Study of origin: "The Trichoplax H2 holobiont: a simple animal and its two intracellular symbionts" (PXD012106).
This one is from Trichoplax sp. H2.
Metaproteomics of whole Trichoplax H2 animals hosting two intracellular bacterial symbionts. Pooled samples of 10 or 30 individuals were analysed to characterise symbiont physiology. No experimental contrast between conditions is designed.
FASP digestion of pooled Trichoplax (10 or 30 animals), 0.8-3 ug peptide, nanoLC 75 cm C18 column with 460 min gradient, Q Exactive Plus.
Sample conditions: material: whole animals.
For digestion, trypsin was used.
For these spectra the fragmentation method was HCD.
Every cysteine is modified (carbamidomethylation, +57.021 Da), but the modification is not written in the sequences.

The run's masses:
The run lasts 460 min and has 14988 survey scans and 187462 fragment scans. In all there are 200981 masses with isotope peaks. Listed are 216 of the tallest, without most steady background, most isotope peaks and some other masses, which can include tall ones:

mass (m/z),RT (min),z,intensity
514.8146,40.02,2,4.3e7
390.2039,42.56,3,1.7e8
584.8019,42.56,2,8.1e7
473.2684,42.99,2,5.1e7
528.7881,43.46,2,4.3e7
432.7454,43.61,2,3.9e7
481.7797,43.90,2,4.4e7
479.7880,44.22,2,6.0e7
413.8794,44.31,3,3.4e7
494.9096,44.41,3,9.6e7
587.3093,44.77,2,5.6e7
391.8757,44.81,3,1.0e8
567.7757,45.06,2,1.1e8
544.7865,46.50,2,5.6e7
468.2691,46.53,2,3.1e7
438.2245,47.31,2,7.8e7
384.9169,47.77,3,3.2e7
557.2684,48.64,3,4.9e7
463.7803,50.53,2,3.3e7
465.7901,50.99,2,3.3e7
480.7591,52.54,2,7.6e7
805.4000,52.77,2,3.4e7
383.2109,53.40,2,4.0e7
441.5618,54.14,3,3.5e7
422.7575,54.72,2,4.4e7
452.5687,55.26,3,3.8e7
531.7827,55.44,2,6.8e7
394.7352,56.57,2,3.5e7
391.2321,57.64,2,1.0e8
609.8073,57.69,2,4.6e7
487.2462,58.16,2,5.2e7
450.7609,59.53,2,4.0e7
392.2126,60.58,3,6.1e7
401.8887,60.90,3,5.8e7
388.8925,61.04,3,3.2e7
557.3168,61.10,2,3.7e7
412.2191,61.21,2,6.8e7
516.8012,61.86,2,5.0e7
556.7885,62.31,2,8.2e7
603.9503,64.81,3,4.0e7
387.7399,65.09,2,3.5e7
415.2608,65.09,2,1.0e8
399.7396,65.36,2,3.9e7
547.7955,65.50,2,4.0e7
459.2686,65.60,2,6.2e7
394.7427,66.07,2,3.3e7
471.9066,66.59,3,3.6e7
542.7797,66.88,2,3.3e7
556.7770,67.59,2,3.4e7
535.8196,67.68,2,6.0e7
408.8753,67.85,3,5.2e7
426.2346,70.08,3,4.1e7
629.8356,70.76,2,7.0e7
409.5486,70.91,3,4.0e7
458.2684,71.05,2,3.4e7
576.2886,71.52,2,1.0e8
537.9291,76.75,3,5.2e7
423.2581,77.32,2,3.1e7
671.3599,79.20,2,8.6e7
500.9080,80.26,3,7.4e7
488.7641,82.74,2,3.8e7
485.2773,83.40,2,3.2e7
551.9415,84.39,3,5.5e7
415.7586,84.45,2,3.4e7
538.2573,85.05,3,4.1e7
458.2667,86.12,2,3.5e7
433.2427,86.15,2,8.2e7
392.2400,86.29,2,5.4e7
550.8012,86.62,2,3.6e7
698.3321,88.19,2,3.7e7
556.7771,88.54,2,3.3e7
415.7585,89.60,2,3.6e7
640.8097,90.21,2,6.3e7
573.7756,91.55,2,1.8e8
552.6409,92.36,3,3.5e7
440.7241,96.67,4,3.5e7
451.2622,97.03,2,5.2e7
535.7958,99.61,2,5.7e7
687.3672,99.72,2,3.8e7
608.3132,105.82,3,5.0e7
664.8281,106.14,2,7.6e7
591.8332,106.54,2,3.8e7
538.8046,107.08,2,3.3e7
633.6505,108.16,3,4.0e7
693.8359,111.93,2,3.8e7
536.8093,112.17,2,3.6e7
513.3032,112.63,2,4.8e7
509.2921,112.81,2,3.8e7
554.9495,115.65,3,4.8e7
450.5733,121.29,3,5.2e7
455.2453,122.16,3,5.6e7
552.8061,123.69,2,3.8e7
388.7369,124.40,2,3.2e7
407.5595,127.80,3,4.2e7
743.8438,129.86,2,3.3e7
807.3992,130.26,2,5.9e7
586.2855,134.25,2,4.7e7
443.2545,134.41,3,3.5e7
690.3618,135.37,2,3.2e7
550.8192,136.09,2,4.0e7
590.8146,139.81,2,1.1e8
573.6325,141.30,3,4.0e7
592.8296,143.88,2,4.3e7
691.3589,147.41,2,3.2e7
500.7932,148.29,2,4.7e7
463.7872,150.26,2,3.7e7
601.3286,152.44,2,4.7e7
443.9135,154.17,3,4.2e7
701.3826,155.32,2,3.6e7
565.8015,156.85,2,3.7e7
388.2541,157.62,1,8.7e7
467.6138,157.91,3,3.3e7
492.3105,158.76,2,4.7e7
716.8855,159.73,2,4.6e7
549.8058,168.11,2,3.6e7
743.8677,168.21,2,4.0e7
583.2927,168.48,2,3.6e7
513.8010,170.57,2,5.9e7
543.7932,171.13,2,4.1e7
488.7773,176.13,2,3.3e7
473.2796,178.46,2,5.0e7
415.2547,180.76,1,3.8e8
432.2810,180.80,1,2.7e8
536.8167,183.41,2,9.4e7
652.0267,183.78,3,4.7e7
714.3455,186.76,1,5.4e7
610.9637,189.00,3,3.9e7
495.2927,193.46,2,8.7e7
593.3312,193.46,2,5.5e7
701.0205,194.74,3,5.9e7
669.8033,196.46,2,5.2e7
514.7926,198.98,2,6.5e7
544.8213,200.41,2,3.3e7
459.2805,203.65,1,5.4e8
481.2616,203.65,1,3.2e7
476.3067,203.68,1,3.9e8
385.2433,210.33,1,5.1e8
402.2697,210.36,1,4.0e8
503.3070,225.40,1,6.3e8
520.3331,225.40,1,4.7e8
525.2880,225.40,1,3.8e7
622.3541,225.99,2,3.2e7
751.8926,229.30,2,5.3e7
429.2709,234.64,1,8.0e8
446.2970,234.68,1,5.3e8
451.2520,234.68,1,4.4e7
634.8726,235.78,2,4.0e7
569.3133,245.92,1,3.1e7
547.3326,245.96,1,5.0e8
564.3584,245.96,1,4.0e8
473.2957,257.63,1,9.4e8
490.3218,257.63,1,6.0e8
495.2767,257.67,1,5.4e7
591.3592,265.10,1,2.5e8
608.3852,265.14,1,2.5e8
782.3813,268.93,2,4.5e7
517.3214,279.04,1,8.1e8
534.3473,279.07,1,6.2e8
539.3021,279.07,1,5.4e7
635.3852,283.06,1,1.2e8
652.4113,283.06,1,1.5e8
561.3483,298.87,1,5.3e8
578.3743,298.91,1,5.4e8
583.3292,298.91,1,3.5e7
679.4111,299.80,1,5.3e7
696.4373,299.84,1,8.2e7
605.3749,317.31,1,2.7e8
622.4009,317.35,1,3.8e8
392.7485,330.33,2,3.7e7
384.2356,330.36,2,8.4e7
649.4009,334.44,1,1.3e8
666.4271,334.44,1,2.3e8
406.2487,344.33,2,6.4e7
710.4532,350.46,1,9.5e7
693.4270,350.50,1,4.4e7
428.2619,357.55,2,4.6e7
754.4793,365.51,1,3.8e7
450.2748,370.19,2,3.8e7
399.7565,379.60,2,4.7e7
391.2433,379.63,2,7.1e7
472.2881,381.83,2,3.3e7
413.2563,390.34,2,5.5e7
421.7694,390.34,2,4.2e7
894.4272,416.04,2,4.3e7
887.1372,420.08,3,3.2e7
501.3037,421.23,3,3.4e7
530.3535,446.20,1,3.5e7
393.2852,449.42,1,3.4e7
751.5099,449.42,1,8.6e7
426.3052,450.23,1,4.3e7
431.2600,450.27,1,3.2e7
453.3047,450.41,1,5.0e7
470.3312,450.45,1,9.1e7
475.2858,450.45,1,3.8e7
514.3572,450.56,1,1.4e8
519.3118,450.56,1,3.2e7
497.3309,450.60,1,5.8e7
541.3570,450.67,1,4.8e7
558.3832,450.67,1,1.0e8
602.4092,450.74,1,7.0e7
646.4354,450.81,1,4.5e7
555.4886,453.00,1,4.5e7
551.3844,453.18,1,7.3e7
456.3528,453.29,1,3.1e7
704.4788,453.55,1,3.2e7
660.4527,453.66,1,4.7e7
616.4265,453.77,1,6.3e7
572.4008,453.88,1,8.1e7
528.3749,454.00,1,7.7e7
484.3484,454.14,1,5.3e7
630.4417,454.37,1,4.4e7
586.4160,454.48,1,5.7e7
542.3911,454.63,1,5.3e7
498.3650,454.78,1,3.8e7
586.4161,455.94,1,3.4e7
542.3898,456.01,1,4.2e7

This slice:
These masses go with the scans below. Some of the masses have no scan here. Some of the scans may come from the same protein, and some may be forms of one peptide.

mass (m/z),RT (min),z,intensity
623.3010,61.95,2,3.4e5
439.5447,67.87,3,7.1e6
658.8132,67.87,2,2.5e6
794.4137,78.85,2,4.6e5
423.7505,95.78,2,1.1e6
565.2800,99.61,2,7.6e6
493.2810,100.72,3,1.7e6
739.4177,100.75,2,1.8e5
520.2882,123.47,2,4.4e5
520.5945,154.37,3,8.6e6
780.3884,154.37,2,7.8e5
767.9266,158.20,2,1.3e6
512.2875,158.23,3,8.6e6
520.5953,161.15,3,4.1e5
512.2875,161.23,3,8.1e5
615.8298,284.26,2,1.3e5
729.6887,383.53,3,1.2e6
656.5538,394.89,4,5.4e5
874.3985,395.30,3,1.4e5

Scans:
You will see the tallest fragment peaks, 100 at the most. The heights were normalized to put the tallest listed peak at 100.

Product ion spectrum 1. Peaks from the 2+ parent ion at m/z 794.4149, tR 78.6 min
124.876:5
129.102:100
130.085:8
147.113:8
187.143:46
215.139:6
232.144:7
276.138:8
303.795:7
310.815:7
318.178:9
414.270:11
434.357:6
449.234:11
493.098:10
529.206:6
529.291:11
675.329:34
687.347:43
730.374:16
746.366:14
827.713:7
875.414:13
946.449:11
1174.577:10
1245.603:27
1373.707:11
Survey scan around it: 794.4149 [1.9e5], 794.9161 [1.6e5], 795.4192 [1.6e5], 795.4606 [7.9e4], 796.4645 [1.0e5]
Candidates:
#1 TIKADLAEAPESNTK (almost certain, 99%)
From: ATP synthase subunit gamma (TRIADDRAFT_63188, B3RI33, Trichoplax adhaerens)
Peak annotations:
y_1-H2O 129.102
a_2 187.143
y_13++ 687.347
y_6 675.329
y_12 1245.603
y_7 746.366
y_8 875.414
y_4 449.234
b_4 414.270
b_5 529.291
y_13 1373.707
y_9 946.449
y_11 1174.577
y_1 147.113
y_1-NH3 130.085
b_2 215.139

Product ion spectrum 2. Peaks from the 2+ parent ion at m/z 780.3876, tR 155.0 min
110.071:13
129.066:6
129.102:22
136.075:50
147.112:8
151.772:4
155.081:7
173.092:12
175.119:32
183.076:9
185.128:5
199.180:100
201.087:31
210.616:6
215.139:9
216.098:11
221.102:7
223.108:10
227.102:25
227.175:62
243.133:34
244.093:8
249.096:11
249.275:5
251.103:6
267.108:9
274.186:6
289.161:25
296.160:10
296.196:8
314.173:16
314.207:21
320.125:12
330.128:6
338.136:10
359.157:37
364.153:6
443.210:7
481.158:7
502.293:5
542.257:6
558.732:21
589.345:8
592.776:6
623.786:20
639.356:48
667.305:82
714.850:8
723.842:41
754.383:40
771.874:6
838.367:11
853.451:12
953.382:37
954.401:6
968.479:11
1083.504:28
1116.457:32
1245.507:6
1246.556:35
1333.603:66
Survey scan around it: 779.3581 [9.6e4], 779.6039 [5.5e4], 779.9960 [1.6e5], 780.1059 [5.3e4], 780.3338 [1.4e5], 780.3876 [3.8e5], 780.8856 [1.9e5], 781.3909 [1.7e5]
Candidates:
#1 ILSYDDVDHEVVR (almost certain, 99%)
From: ATP synthase subunit gamma (TRIADDRAFT_63188, B3RI33, Trichoplax adhaerens)
Peak annotations:
a_2 199.180
y_11++ 667.305
y_11 1333.603
b_2 227.175
Imm-Y 136.075
y_5 639.356
y_12++ 723.842
y_6 754.383
y_10 1246.556
y_1 175.119
y_9 1083.504
b_3 314.207
y_10++ 623.786
Imm-H 110.071
y_7 853.451
y_8 968.479
HE-H2O internal 249.096
SY-CO internal 223.108
HE internal 267.108
b_3-H2O 296.196
SYDD internal 481.158
SY internal 251.103
y_9++ 542.257
prec-NH3++ 771.874
DDV internal 330.128
y_2 274.186
y_4 502.293

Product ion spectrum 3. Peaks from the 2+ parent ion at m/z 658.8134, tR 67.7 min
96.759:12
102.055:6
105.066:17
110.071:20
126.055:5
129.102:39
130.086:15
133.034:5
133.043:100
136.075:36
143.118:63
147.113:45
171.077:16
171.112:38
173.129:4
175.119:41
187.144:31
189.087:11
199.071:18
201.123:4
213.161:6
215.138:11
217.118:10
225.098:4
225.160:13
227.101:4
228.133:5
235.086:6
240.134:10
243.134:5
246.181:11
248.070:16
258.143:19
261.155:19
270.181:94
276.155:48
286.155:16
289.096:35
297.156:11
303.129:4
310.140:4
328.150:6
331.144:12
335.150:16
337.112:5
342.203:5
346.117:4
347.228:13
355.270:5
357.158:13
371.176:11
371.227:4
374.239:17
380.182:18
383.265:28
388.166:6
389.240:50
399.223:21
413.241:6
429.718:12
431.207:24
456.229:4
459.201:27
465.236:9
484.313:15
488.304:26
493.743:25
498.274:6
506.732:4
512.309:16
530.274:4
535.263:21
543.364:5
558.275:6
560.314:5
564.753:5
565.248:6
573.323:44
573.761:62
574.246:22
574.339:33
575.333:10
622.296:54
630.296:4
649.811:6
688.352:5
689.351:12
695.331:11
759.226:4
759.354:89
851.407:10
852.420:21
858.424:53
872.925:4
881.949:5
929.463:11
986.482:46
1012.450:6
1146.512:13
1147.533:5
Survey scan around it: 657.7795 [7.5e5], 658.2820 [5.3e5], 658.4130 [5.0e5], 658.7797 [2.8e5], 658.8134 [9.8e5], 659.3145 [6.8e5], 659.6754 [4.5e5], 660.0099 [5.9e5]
Candidates:
#1 GLCGAVHSSICR (almost certain, 99%)
From: ATP synthase subunit gamma (TRIADDRAFT_63188, B3RI33, Trichoplax adhaerens)
Peak annotations:
Imm-C(cam) 133.043
y_6 759.354
a_2 143.118
y_10++ 573.761
y_5 622.296
y_7 858.424
y_9 986.482
y_1 175.119
b_2 171.112
CGA internal 289.096
b_5 459.201
y_9++ 493.743
y_3-NH3 431.207
y_4 535.263
Imm-H 110.071
y_6++ 380.182
y_2 335.150
y_10 1146.512
b_3 331.144
y_7++ 429.718
y_6-H2O++ 371.176
y_8 929.463
b_7 695.331
y_8++ 465.236
b_4 388.166
b_6 558.275
y_10-NH3++ 565.248
prec-H2O++ 649.811
y_10-H2O++ 564.753
GAV internal 228.133
a_6 530.274
y_8-H2O++ 456.229
y_11++ 630.296

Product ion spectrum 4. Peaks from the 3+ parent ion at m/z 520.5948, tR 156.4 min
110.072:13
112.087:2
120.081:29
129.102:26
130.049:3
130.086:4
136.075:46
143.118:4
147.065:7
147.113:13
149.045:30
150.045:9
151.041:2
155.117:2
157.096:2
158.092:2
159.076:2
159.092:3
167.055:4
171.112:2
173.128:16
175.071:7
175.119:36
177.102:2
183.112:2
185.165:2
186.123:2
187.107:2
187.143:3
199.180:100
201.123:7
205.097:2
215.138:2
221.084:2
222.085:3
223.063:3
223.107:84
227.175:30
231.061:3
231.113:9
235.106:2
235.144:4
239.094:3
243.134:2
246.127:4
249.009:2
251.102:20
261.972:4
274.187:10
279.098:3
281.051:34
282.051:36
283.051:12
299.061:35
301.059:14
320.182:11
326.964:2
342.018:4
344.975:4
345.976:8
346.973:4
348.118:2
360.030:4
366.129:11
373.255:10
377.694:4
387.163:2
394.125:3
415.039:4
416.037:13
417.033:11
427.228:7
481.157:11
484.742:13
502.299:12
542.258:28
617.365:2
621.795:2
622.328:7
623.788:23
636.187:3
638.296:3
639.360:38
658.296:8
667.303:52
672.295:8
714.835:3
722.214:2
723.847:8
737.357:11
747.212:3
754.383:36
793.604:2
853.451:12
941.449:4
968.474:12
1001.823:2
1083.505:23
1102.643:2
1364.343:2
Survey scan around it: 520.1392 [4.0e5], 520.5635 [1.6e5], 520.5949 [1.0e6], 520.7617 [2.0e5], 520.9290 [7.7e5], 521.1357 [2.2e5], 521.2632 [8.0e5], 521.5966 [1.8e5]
The same neutral mass as scan 2, in a different charge state. Recurring here: scan 2's y_6, y_7, y_8, y_9, y_9++, y_10++, y_11++ and y_12++.
Candidates:
#1 ILSYDDVDHEVVR (almost certain, 99%)
From: ATP synthase subunit gamma (TRIADDRAFT_63188, B3RI33, Trichoplax adhaerens)
Peak annotations:
a_2 199.180
SY-CO internal 223.107
y_11++ 667.303
Imm-Y 136.075
y_5 639.360
y_1 175.119
y_6 754.383
b_2 227.175
y_9++ 542.258
y_10++ 623.788
y_9 1083.505
SY internal 251.102
LS-CO internal 173.128
Imm-H 110.072
y_8++ 484.742
y_8 968.474
y_7 853.451
y_4 502.299
SYD internal 366.129
y_5++ 320.182
y_6-NH3 737.357
SYDD internal 481.157
y_3 373.255
y_2 274.187
y_12++ 723.847
y_11-H2O++ 658.296
y_5-NH3 622.328
y_7++ 427.228
LS internal 201.123
y_6++ 377.694
YDD internal 394.125
y_12-H2O++ 714.835
YD internal 279.098
DD internal 231.061
y_1-NH3 158.092
LS-H2O internal 183.112
Imm-R-NH3 112.087
SYD-H2O internal 348.118

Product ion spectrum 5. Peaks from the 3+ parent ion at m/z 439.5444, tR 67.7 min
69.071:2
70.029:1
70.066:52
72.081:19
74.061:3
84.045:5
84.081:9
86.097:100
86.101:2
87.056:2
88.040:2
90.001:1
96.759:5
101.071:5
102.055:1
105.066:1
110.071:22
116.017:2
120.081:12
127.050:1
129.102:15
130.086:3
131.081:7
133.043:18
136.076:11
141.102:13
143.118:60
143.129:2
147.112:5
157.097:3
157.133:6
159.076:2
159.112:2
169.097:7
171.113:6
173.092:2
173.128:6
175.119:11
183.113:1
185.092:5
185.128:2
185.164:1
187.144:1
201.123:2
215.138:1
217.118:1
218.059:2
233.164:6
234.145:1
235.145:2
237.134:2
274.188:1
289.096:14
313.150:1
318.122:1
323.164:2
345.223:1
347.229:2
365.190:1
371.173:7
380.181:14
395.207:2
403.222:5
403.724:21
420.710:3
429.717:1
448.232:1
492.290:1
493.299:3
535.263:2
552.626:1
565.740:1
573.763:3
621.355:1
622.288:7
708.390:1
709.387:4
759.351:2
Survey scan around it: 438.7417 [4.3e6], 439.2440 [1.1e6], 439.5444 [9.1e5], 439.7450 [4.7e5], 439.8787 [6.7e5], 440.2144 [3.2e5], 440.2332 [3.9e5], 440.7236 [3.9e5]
Same neutral mass as scan 3, in a different charge state and at about the same time. Shared peaks include scan 3's b_2, y_1, y_4, y_5, y_6, y_6++, y_7++ and y_10++.
Candidates:
#1 GLCGAVHSSICR (almost certain, 99%)
From: ATP synthase subunit gamma (TRIADDRAFT_63188, B3RI33, Trichoplax adhaerens)
Peak annotations:
Imm-L/I 86.097
a_2 143.118
Imm-H 110.071
Imm-V 72.081
Imm-C(cam) 133.043
y_6++ 380.181
CGA internal 289.096
y_1 175.119
y_5 622.288
y_6-H2O++ 371.173
b_2 171.113
SI-CO internal 173.128
y_7-H2O++ 420.710
y_10++ 573.763
SI internal 201.123
y_6 759.351
y_4 535.263
CG internal 218.059
VH internal 237.134
y_2-NH3 318.122
SI-H2O internal 183.113
GAVH internal 365.190
y_7++ 429.717
y_3 448.232

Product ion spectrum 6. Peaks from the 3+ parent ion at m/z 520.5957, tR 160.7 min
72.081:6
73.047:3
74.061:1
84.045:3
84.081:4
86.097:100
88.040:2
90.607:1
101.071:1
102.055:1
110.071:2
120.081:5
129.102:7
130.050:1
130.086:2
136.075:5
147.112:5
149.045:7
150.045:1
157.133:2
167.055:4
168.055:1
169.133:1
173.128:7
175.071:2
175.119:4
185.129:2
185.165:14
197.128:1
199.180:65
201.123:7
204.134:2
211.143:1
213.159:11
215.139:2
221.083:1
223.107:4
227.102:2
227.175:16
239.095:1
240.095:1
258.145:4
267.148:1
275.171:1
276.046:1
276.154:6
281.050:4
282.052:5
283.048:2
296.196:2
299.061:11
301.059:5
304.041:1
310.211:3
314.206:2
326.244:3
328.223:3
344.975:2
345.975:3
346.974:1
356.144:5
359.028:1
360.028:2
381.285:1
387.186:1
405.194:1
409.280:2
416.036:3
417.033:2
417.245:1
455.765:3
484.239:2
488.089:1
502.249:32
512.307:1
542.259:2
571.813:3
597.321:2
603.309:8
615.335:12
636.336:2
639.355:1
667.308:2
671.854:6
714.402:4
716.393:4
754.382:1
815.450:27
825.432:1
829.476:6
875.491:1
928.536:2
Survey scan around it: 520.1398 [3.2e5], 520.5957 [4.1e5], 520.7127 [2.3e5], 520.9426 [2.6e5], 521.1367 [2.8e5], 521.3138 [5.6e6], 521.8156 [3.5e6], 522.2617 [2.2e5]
The same precursor as scan 4, but 4 min later. Shared peaks include that scan's b_2, y_1, y_5, y_6, y_9++ and y_11++.
Candidates:
#1 ILSYDDVDHEVVR (almost certain, 98%)
From: ATP synthase subunit gamma (TRIADDRAFT_63188, B3RI33, Trichoplax adhaerens)
Peak annotations:
Imm-L/I 86.097
a_2 199.180
b_2 227.175
LS internal 201.123
LS-CO internal 173.128
Imm-V 72.081
Imm-Y 136.075
y_1 175.119
Imm-E-H2O 84.045
y_11++ 667.308
b_3 314.206
Imm-H 110.071
Imm-D 88.040
b_3-H2O 296.196
y_9++ 542.259
Imm-E 102.055
y_6 754.382
y_5 639.355
Looks chimeric with: LITVLPEEK/2 at m/z 521.31, with y_1 147.112, y_2 276.154, b_3 328.223, y_4 502.249, y_5 615.335, y_6 714.402, y_7 815.450, y_8 928.536

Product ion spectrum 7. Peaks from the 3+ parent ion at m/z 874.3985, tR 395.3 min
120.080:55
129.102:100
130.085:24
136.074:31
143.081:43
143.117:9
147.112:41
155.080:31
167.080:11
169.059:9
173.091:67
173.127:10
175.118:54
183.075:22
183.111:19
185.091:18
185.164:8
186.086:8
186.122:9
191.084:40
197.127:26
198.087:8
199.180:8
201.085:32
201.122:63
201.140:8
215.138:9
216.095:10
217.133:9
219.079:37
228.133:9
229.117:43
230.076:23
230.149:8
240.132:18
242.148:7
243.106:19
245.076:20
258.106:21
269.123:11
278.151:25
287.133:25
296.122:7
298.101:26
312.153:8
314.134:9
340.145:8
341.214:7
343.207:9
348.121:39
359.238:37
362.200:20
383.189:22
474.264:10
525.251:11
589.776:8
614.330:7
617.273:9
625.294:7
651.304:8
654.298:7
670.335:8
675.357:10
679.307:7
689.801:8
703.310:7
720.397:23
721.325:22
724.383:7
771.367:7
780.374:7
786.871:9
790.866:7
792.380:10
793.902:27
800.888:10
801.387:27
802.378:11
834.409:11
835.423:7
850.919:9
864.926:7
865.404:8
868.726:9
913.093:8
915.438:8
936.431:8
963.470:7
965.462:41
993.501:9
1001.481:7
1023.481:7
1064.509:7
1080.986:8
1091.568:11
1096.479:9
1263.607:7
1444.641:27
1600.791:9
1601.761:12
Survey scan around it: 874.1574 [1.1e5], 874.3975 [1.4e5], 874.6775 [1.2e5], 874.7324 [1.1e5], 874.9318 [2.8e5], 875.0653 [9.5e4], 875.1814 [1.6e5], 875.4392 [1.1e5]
Candidates:
#1 SMELDSEEKKPNHMMIALCSDR (almost certain, 99%)
From: ATP synthase subunit gamma (TRIADDRAFT_63188, B3RI33, Trichoplax adhaerens)
Peak annotations:
y_1 175.118
a_2 191.084
b_3 348.121
b_2 219.079
y_12 1444.641
y_6 721.325
y_7 834.409
y_14++ 850.919
y_13++ 786.871
prec-NH3+++ 868.726
y_10++ 617.273
y_9 1096.479
y_15++ 915.438
y_18++ 1080.986
y_17++ 1023.481
y_6-H2O 703.310

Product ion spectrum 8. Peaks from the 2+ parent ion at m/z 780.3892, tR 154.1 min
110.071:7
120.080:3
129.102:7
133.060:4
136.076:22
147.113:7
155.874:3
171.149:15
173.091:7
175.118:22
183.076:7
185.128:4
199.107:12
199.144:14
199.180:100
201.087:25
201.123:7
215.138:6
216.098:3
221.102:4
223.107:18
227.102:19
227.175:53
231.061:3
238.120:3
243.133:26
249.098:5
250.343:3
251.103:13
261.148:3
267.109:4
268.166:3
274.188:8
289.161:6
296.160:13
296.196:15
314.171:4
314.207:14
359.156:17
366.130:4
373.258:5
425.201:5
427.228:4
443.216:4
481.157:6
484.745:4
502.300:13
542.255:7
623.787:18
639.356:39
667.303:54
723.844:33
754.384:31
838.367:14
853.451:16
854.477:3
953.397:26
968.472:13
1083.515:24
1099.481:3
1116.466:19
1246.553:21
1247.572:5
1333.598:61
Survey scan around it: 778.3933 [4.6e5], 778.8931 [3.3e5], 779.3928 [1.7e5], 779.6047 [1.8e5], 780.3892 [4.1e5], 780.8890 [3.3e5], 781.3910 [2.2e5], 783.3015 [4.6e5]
The same neutral mass as scan 4, at another charge, but 2 min earlier. Shared peaks include that scan's y_7++, y_8, y_8++, y_9, y_9++, y_10++, y_11++ and y_12++.
Candidates:
#1 ILSYDDVDHEVVR (almost certain, 99%)
From: ATP synthase subunit gamma (TRIADDRAFT_63188, B3RI33, Trichoplax adhaerens)
Peak annotations:
a_2 199.180
y_11 1333.598
y_11++ 667.303
b_2 227.175
y_5 639.356
y_12++ 723.844
y_6 754.384
y_9 1083.515
y_1 175.118
Imm-Y 136.076
y_10 1246.553
SY-CO internal 223.107
y_10++ 623.787
y_7 853.451
b_3-H2O 296.196
VV-CO internal 171.149
b_3 314.207
VV internal 199.144
y_4 502.300
SY internal 251.103
y_8 968.472
y_2 274.188
y_9++ 542.255
Imm-H 110.071
LS internal 201.123
SYDD internal 481.157
y_3 373.258
HE-H2O internal 249.098
SYD internal 366.130
HE internal 267.109
y_7++ 427.228
y_8++ 484.745
DD internal 231.061

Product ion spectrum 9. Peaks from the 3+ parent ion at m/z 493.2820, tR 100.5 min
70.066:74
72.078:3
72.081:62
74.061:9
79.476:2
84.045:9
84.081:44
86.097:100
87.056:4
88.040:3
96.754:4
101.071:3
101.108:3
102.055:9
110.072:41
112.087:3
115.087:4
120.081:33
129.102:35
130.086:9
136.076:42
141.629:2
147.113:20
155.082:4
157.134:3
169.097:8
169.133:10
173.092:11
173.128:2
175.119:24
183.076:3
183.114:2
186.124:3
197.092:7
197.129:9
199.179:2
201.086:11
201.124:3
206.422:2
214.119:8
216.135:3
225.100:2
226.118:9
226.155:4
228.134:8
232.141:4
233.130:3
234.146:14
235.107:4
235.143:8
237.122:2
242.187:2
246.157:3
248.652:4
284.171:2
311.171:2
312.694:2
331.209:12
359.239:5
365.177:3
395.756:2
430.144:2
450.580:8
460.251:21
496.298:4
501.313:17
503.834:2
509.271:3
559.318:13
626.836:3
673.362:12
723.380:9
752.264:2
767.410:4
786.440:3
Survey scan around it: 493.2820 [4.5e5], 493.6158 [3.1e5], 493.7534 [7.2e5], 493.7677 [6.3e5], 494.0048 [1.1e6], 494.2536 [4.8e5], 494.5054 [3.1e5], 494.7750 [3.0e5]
Candidates:
#1 KPPQFIEAAHIAR (almost certain, 99%)
From: ATP synthase subunit gamma (TRIADDRAFT_63188, B3RI33, Trichoplax adhaerens)
Peak annotations:
Imm-L/I 86.097
Imm-P 70.066
Imm-K-NH3 84.081
Imm-H 110.072
Imm-F 120.081
y_1 175.119
Imm-E 102.055
Imm-E-H2O 84.045
y_12+++ 450.580
y_3 359.239
y_7 767.410
y_4 496.298
b_2 226.155
y_4++ 248.652
Imm-Q 101.071
a_1 101.108
y_2 246.157
Imm-R-NH3 112.087
y_11++ 626.836
y_5++ 284.171

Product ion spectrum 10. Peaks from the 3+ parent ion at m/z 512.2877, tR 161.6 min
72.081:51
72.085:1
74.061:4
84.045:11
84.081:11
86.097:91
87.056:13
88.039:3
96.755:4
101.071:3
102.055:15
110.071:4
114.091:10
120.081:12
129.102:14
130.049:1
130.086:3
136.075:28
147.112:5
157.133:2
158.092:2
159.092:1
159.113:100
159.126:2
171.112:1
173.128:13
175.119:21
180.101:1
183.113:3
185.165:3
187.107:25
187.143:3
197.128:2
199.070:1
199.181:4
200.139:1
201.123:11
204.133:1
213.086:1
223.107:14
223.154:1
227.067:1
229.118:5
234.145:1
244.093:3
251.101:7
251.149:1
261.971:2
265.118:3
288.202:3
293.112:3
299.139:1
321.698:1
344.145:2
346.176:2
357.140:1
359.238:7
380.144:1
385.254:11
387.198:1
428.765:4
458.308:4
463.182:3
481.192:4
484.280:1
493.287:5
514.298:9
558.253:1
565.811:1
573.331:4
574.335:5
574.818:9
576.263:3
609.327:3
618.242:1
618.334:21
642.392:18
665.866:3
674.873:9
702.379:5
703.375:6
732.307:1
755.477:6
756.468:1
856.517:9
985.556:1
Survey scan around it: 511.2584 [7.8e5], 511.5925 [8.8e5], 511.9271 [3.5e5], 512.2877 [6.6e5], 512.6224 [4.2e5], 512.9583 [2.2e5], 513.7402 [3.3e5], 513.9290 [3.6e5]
Candidates:
#1 SVISYETIKEPLR (almost certain, 99%)
From: ATP synthase subunit gamma (TRIADDRAFT_63188, B3RI33, Trichoplax adhaerens)
Peak annotations:
a_2 159.113
Imm-L/I 86.097
Imm-V 72.081
Imm-Y 136.075
b_2 187.107
y_10++ 618.334
y_1 175.119
y_5 642.392
Imm-E 102.055
SY-CO internal 223.107
IS-CO internal 173.128
Imm-E-H2O 84.045
Imm-K-NH3 84.081
y_3 385.254
IS internal 201.123
y_11++ 674.873
y_7 856.517
y_4 514.298
y_9++ 574.818
SY internal 251.101
y_6 755.477
y_8++ 493.287
y_7++ 428.765
Imm-T 74.061
SYET internal 481.192
y_10-H2O++ 609.327
y_11-H2O++ 665.866
YE internal 293.112
IS-H2O internal 183.113
YE-CO internal 265.118
y_2 288.202
y_1-NH3 158.092
y_8-H2O++ 484.280
y_8 985.556
SYE internal 380.144
y_5++ 321.698
y_9-H2O++ 565.811

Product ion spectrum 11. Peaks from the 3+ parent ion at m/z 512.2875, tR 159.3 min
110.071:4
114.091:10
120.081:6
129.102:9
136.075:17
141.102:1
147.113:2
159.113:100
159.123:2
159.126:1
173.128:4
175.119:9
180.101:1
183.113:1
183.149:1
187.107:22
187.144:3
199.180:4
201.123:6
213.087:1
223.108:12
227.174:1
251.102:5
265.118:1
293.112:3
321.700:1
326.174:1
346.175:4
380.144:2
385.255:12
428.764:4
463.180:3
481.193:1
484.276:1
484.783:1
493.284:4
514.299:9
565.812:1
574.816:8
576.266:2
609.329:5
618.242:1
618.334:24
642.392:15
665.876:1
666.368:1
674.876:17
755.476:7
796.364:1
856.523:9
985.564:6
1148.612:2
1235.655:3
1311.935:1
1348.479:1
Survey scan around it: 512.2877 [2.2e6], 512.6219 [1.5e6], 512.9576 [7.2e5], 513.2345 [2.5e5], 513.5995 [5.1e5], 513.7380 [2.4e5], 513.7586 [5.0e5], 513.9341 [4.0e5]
The same precursor as scan 10, but 2 min earlier. The peaks in common include that scan's y_6, y_7, y_7++, y_8, y_8++, y_9++, y_10++ and y_11++.
Candidates:
#1 SVISYETIKEPLR (almost certain, 99%)
From: ATP synthase subunit gamma (TRIADDRAFT_63188, B3RI33, Trichoplax adhaerens)
Peak annotations:
a_2 159.113
y_10++ 618.334
b_2 187.107
y_11++ 674.876
Imm-Y 136.075
y_5 642.392
SY-CO internal 223.108
y_3 385.255
y_4 514.299
y_1 175.119
y_7 856.523
y_9++ 574.816
y_6 755.476
IS internal 201.123
y_8 985.564
y_10-H2O++ 609.329
SY internal 251.102
y_7++ 428.764
y_8++ 493.284
IS-CO internal 173.128
YE internal 293.112
y_10 1235.655
SYE internal 380.144
SYET internal 481.193
y_9-H2O++ 565.812
y_11-H2O++ 665.876
YE-CO internal 265.118
y_11-NH3++ 666.368
y_5++ 321.700
IS-H2O internal 183.113

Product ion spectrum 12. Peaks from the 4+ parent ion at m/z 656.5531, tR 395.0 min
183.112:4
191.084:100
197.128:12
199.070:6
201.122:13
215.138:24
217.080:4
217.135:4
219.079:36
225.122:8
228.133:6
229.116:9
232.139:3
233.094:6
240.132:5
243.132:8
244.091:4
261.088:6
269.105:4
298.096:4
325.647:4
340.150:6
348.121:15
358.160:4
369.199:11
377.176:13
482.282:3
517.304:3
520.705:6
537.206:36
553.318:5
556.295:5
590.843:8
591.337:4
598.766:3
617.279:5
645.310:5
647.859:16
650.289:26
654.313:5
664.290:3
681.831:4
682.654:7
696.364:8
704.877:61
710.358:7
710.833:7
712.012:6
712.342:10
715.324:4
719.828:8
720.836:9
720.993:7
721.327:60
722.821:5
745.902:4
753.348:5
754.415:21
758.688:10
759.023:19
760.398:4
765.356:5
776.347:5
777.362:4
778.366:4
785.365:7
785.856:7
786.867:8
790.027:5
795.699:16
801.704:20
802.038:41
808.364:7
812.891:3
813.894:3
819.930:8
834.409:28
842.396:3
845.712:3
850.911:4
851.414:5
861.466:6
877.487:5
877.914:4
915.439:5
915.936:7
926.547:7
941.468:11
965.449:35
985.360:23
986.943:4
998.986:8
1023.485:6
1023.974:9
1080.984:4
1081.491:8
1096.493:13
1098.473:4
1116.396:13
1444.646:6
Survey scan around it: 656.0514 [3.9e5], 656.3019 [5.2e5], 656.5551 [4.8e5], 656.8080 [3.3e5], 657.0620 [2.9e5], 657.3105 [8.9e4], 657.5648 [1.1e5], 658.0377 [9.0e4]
Candidates:
#1 SMELDSEEKKPNHMMIALCSDR picked at isotope +2 (almost certain, 99%)
From: ATP synthase subunit gamma (TRIADDRAFT_63188, B3RI33, Trichoplax adhaerens)
Peak annotations:
a_2 191.084
y_6 721.327
y_20+++ isotope 802.038
y_4 537.206
b_2 219.079
y_8 965.449
y_7 834.409
y_5 650.289
EL-CO internal 215.138
y_20+++ 801.704
y_19+++ isotope 759.023
b_3 348.121
LD-CO internal 201.122
y_3 377.176
y_9 1096.493
y_19+++ 758.688
LD internal 229.116
y_13++ 786.867
y_18++ isotope 1081.491
EL-H2O internal 225.122
EL internal 243.132
y_18+++ 720.993
y_17+++ 682.654
y_15++ isotope 915.936
ME internal 261.088
y_12 1444.646
y_17++ 1023.485
ELD-H2O internal 340.150
SE-H2O internal 199.070
ME-CO internal 233.094
y_10++ 617.279
y_14++ isotope 851.414
y_15++ 915.439
y_12++ 722.821
SE internal 217.080
y_4++ 269.105
y_14++ 850.911
y_18++ 1080.984
y_13-NH3++ 778.366
ELD internal 358.160
y_5++ 325.647
y_14-NH3++ 842.396

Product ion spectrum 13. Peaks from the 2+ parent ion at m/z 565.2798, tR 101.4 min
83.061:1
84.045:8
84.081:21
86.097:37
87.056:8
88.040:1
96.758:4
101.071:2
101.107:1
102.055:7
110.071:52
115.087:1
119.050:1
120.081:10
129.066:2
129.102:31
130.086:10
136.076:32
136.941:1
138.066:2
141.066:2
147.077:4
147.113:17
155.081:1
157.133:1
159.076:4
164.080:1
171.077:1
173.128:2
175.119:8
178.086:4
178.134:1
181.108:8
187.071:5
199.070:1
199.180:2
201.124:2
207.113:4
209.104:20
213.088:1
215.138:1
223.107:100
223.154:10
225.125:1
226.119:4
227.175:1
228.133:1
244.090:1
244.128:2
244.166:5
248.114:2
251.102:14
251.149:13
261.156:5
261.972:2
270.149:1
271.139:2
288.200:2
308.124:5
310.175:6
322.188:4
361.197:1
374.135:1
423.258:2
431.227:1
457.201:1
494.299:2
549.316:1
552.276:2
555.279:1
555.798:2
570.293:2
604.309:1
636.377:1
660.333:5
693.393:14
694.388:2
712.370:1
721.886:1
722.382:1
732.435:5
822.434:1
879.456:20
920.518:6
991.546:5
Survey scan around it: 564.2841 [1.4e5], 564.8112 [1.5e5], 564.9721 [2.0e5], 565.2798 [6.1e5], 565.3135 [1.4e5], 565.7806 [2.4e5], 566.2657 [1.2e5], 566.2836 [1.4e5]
Candidates:
#1 SYGEGAAALYK (almost certain, 99%)
From: ATP synthase subunit gamma (TRIADDRAFT_63188, B3RI33, Trichoplax adhaerens)
Peak annotations:
a_2 223.107
Imm-L/I 86.097
Imm-Y 136.076
y_1-H2O 129.102
Imm-K-NH3 84.081
y_9 879.456
y_1 147.113
y_7 693.393
b_2 251.102
y_1-NH3 130.086
Imm-E-H2O 84.045
Imm-E 102.055
y_2 310.175
GE internal 187.071
b_3 308.124
GE-CO internal 159.076
GA-CO internal 101.071
y_4 494.299
y_3 423.258
GA internal 129.066
GAAA internal 271.139
y_8 822.434
y_9-H2O++ 431.227
GEG internal 244.090
Imm-K 101.107

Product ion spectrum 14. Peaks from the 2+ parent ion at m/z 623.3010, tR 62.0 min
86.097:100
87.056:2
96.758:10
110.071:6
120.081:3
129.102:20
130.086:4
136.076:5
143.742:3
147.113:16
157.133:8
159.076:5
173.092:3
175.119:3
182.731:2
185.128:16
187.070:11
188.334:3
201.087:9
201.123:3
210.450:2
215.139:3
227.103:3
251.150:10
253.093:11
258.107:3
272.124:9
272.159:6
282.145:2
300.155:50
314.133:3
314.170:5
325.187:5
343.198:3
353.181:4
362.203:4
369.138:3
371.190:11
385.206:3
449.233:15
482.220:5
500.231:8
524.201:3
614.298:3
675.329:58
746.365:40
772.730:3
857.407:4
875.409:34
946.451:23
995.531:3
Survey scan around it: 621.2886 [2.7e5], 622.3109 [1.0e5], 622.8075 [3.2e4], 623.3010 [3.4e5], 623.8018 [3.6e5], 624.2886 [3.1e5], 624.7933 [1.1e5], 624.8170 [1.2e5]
Against scan 1, this peptide measures about 342.23 Da lighter. The peaks in common include scan 1's y_1, y_4, y_6, y_7, y_8 and y_9.
Candidates:
#1 ADLAEAPESNTK (almost certain, 99%)
From: ATP synthase subunit gamma (TRIADDRAFT_63188, B3RI33, Trichoplax adhaerens)
Peak annotations:
Imm-L/I 86.097
y_6 675.329
b_3 300.155
y_7 746.365
y_8 875.409
y_9 946.451
y_1-H2O 129.102
y_1 147.113
LA internal 185.128
y_4 449.233
b_2 187.070
b_4 371.190
AE internal 201.087
AEA internal 272.124
LA-CO internal 157.133
b_5 500.231
a_3 272.159
LAE internal 314.170
a_2 159.076
b_5-H2O 482.220
y_1-NH3 130.086
y_3 362.203
b_4-H2O 353.181
PE internal 227.103
LAEA internal 385.206
a_4 343.198
PES internal 314.133
prec-H2O++ 614.298
AE-CO internal 173.092
b_3-H2O 282.145
Imm-N 87.056

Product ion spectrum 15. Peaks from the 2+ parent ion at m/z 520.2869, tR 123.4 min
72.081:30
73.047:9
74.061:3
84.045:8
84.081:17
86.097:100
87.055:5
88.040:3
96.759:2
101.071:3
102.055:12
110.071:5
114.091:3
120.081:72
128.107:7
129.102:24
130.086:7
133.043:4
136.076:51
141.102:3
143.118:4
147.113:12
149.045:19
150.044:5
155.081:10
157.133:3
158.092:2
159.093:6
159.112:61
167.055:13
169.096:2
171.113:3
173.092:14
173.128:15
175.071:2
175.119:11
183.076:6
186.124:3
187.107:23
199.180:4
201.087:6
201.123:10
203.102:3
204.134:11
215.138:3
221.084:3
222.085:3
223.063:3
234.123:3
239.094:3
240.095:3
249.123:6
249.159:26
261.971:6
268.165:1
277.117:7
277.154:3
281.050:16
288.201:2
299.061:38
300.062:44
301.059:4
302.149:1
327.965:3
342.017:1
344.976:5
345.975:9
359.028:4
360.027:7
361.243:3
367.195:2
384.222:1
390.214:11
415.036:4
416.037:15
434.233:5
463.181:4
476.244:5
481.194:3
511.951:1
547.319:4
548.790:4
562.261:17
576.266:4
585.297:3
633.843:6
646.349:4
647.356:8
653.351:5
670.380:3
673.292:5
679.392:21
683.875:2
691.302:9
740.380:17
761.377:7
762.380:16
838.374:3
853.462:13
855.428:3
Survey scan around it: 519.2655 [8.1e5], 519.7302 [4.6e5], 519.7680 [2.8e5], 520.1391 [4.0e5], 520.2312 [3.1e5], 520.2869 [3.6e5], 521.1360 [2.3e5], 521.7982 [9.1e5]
Relative to scan 11, this peptide measures about 495.28 Da lighter. Shared peaks include that scan's b_2. Shifted by that mass: that scan's y_5 to 147.113 (y_1 here), y_7 to 361.243 (y_3 here), y_10 to 740.380 (y_6 here).
Candidates:
#1 SVISYETIK (almost certain, 99%)
From: ATP synthase subunit gamma (TRIADDRAFT_63188, B3RI33, Trichoplax adhaerens)
Peak annotations:
Imm-L/I 86.097
a_2 159.112
Imm-Y 136.076
Imm-V 72.081
y_1-H2O 129.102
b_2 187.107
Imm-K-NH3 84.081
y_6 740.380
y_7 853.462
Imm-E 102.055
y_1 147.113
Imm-E-H2O 84.045
y_1-NH3 130.086
y_5 653.351
Imm-T 74.061
y_3 361.243
SYET internal 481.194
b_2-H2O 169.096
Looks chimeric with: EAFEGDWGK/2 at m/z 519.73, with b_2 201.087, y_2 204.134, y_3 390.214, y_5 562.261, y_6 691.302, y_7 838.374

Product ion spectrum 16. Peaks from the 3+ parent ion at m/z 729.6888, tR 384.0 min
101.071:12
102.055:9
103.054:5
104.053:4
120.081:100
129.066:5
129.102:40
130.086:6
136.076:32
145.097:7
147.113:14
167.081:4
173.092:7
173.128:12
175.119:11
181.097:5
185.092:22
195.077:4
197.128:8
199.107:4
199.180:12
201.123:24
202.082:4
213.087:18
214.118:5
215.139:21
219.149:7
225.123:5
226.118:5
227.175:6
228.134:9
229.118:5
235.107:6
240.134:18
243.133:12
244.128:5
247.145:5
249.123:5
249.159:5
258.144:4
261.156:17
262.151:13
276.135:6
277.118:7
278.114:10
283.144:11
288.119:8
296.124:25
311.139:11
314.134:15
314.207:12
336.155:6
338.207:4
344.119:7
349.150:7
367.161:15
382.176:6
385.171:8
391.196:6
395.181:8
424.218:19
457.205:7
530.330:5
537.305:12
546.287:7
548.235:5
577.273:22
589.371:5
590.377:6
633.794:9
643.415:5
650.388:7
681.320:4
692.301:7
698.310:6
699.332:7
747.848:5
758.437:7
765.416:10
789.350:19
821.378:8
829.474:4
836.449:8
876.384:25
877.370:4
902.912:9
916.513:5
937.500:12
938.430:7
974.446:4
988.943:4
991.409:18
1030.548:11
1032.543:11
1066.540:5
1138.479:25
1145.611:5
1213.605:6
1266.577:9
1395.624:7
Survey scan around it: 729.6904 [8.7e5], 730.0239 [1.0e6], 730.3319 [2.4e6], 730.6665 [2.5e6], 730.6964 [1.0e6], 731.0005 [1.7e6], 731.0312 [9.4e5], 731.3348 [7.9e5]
Candidates:
#1 EILNNDFQFETADLLYNK (almost certain, 99%)
From: ATP synthase subunit gamma (TRIADDRAFT_63188, B3RI33, Trichoplax adhaerens)
Peak annotations:
Imm-F 120.081
y_1-H2O 129.102
Imm-Y 136.076
a_2 215.139
y_3 424.218
y_2 261.156
y_1 147.113
Imm-Q 101.071
b_2 243.133
y_4 537.305
y_8 937.500
y_6 765.416
a_1 102.055
TAD internal 288.119
y_7 836.449
LNND internal 457.205
NND internal 344.119
b_6 699.332
y_5 650.388
LYN internal 391.196
y_1-NH3 130.086
y_10 1213.605
y_2-NH3 244.128
y_9 1066.540
b_2-H2O 225.123
b_8 974.446
b_3-H2O 338.207
b_6-H2O 681.320

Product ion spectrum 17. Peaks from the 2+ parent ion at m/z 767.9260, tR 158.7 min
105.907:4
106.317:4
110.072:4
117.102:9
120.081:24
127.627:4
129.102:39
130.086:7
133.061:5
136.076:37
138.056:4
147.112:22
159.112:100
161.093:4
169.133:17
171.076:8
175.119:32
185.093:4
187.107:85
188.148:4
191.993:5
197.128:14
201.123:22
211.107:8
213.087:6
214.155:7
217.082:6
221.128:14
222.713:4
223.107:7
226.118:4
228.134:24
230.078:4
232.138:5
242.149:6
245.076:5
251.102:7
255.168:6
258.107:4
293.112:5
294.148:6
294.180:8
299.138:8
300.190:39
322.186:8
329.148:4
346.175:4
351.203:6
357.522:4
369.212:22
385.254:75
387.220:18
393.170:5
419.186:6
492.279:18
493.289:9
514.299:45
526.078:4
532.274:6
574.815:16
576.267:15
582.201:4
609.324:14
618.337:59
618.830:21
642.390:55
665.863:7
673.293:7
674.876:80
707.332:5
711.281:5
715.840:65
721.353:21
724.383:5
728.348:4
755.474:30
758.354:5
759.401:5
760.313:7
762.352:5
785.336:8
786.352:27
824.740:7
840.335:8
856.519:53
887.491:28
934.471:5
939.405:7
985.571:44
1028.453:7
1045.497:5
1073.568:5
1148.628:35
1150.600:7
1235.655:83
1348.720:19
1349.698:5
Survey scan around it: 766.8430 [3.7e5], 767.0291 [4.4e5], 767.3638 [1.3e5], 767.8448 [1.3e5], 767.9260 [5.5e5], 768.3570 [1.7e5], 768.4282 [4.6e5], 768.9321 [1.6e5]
Same neutral mass as scan 11, in a different charge state. Recurring here: scan 11's y_6, y_7, y_8, y_8++, y_9++, y_10, y_10++ and y_11++.
Candidates:
#1 SVISYETIKEPLR (almost certain, 99%)
From: ATP synthase subunit gamma (TRIADDRAFT_63188, B3RI33, Trichoplax adhaerens)
Peak annotations:
a_2 159.112
b_2 187.107
y_10 1235.655
y_11++ 674.876
y_3 385.254
y_10++ 618.337
y_5 642.390
y_7 856.519
y_4 514.299
y_8 985.571
b_3 300.190
Imm-Y 136.076
y_9 1148.628
y_1 175.119
y_6 755.474
IS internal 201.123
b_4-H2O 369.212
y_11 1348.720
b_4 387.220
y_9++ 574.815
y_10-H2O++ 609.324
y_8++ 493.289
y_11-H2O++ 665.863
SY-CO internal 223.107
SY internal 251.102
b_10 1150.600
b_5-H2O 532.274
b_7-H2O 762.352
YE internal 293.112
prec-NH3++ 759.401

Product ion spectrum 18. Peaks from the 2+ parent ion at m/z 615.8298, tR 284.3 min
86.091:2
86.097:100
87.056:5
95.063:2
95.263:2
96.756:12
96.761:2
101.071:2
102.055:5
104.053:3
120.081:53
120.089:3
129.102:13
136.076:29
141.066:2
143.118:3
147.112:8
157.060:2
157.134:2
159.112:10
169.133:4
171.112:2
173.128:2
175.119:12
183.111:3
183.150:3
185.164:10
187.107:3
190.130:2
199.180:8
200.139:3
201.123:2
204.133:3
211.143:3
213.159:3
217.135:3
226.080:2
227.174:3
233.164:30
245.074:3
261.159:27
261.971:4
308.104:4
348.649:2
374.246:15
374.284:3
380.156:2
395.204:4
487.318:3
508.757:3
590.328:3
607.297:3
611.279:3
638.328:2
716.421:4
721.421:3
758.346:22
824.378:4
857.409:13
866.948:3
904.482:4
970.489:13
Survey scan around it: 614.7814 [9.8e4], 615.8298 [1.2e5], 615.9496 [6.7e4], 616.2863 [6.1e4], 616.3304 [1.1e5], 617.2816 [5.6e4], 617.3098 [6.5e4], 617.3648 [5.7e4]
Candidates:
#1 FLLVFTDYGR (almost certain, 99%)
From: ATP synthase subunit gamma (TRIADDRAFT_63188, B3RI33, Trichoplax adhaerens)
Peak annotations:
Imm-L/I 86.097
Imm-F 120.081
a_2 233.164
Imm-Y 136.076
b_2 261.159
y_6 758.346
b_3 374.246
y_7 857.409
y_8 970.489
y_1 175.119
LV-CO internal 185.164
LL-CO internal 199.180
y_3 395.204
b_6 721.421
y_5 611.279
LL internal 227.174
LV internal 213.159

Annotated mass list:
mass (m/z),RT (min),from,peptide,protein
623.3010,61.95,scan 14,ADLAEAPESNTK,ATP synthase subunit gamma (B3RI33)
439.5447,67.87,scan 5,GLCGAVHSSICR,ATP synthase subunit gamma (B3RI33)
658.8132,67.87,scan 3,GLCGAVHSSICR,ATP synthase subunit gamma (B3RI33)
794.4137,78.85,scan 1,TIKADLAEAPESNTK,ATP synthase subunit gamma (B3RI33)
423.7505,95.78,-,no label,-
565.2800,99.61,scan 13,SYGEGAAALYK,ATP synthase subunit gamma (B3RI33)
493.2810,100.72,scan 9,KPPQFIEAAHIAR,ATP synthase subunit gamma (B3RI33)
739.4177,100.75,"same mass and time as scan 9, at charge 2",KPPQFIEAAHIAR,ATP synthase subunit gamma (B3RI33)
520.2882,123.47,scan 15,SVISYETIK,ATP synthase subunit gamma (B3RI33)
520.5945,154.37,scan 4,ILSYDDVDHEVVR,ATP synthase subunit gamma (B3RI33)
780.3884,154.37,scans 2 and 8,ILSYDDVDHEVVR,ATP synthase subunit gamma (B3RI33)
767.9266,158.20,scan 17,SVISYETIKEPLR,ATP synthase subunit gamma (B3RI33)
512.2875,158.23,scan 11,SVISYETIKEPLR,ATP synthase subunit gamma (B3RI33)
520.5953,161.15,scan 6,ILSYDDVDHEVVR,ATP synthase subunit gamma (B3RI33)
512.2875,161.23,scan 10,SVISYETIKEPLR,ATP synthase subunit gamma (B3RI33)
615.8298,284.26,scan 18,FLLVFTDYGR,ATP synthase subunit gamma (B3RI33)
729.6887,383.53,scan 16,EILNNDFQFETADLLYNK,ATP synthase subunit gamma (B3RI33)
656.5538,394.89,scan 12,SMELDSEEKKPNHMMIALCSDR picked at isotope +2,ATP synthase subunit gamma (B3RI33)
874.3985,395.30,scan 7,SMELDSEEKKPNHMMIALCSDR,ATP synthase subunit gamma (B3RI33)

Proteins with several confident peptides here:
- Scans 1, 2, 3, 4, 5, 6, 7, 8, 9, 10, 11, 12, 13, 14, 15, 16, 17 and 18: 11 peptides of ATP synthase subunit gamma (TRIADDRAFT_63188, B3RI33, Trichoplax adhaerens). These scans cover residues 44-103, 123-163, 166-178 and 189-201 of its 272 residues.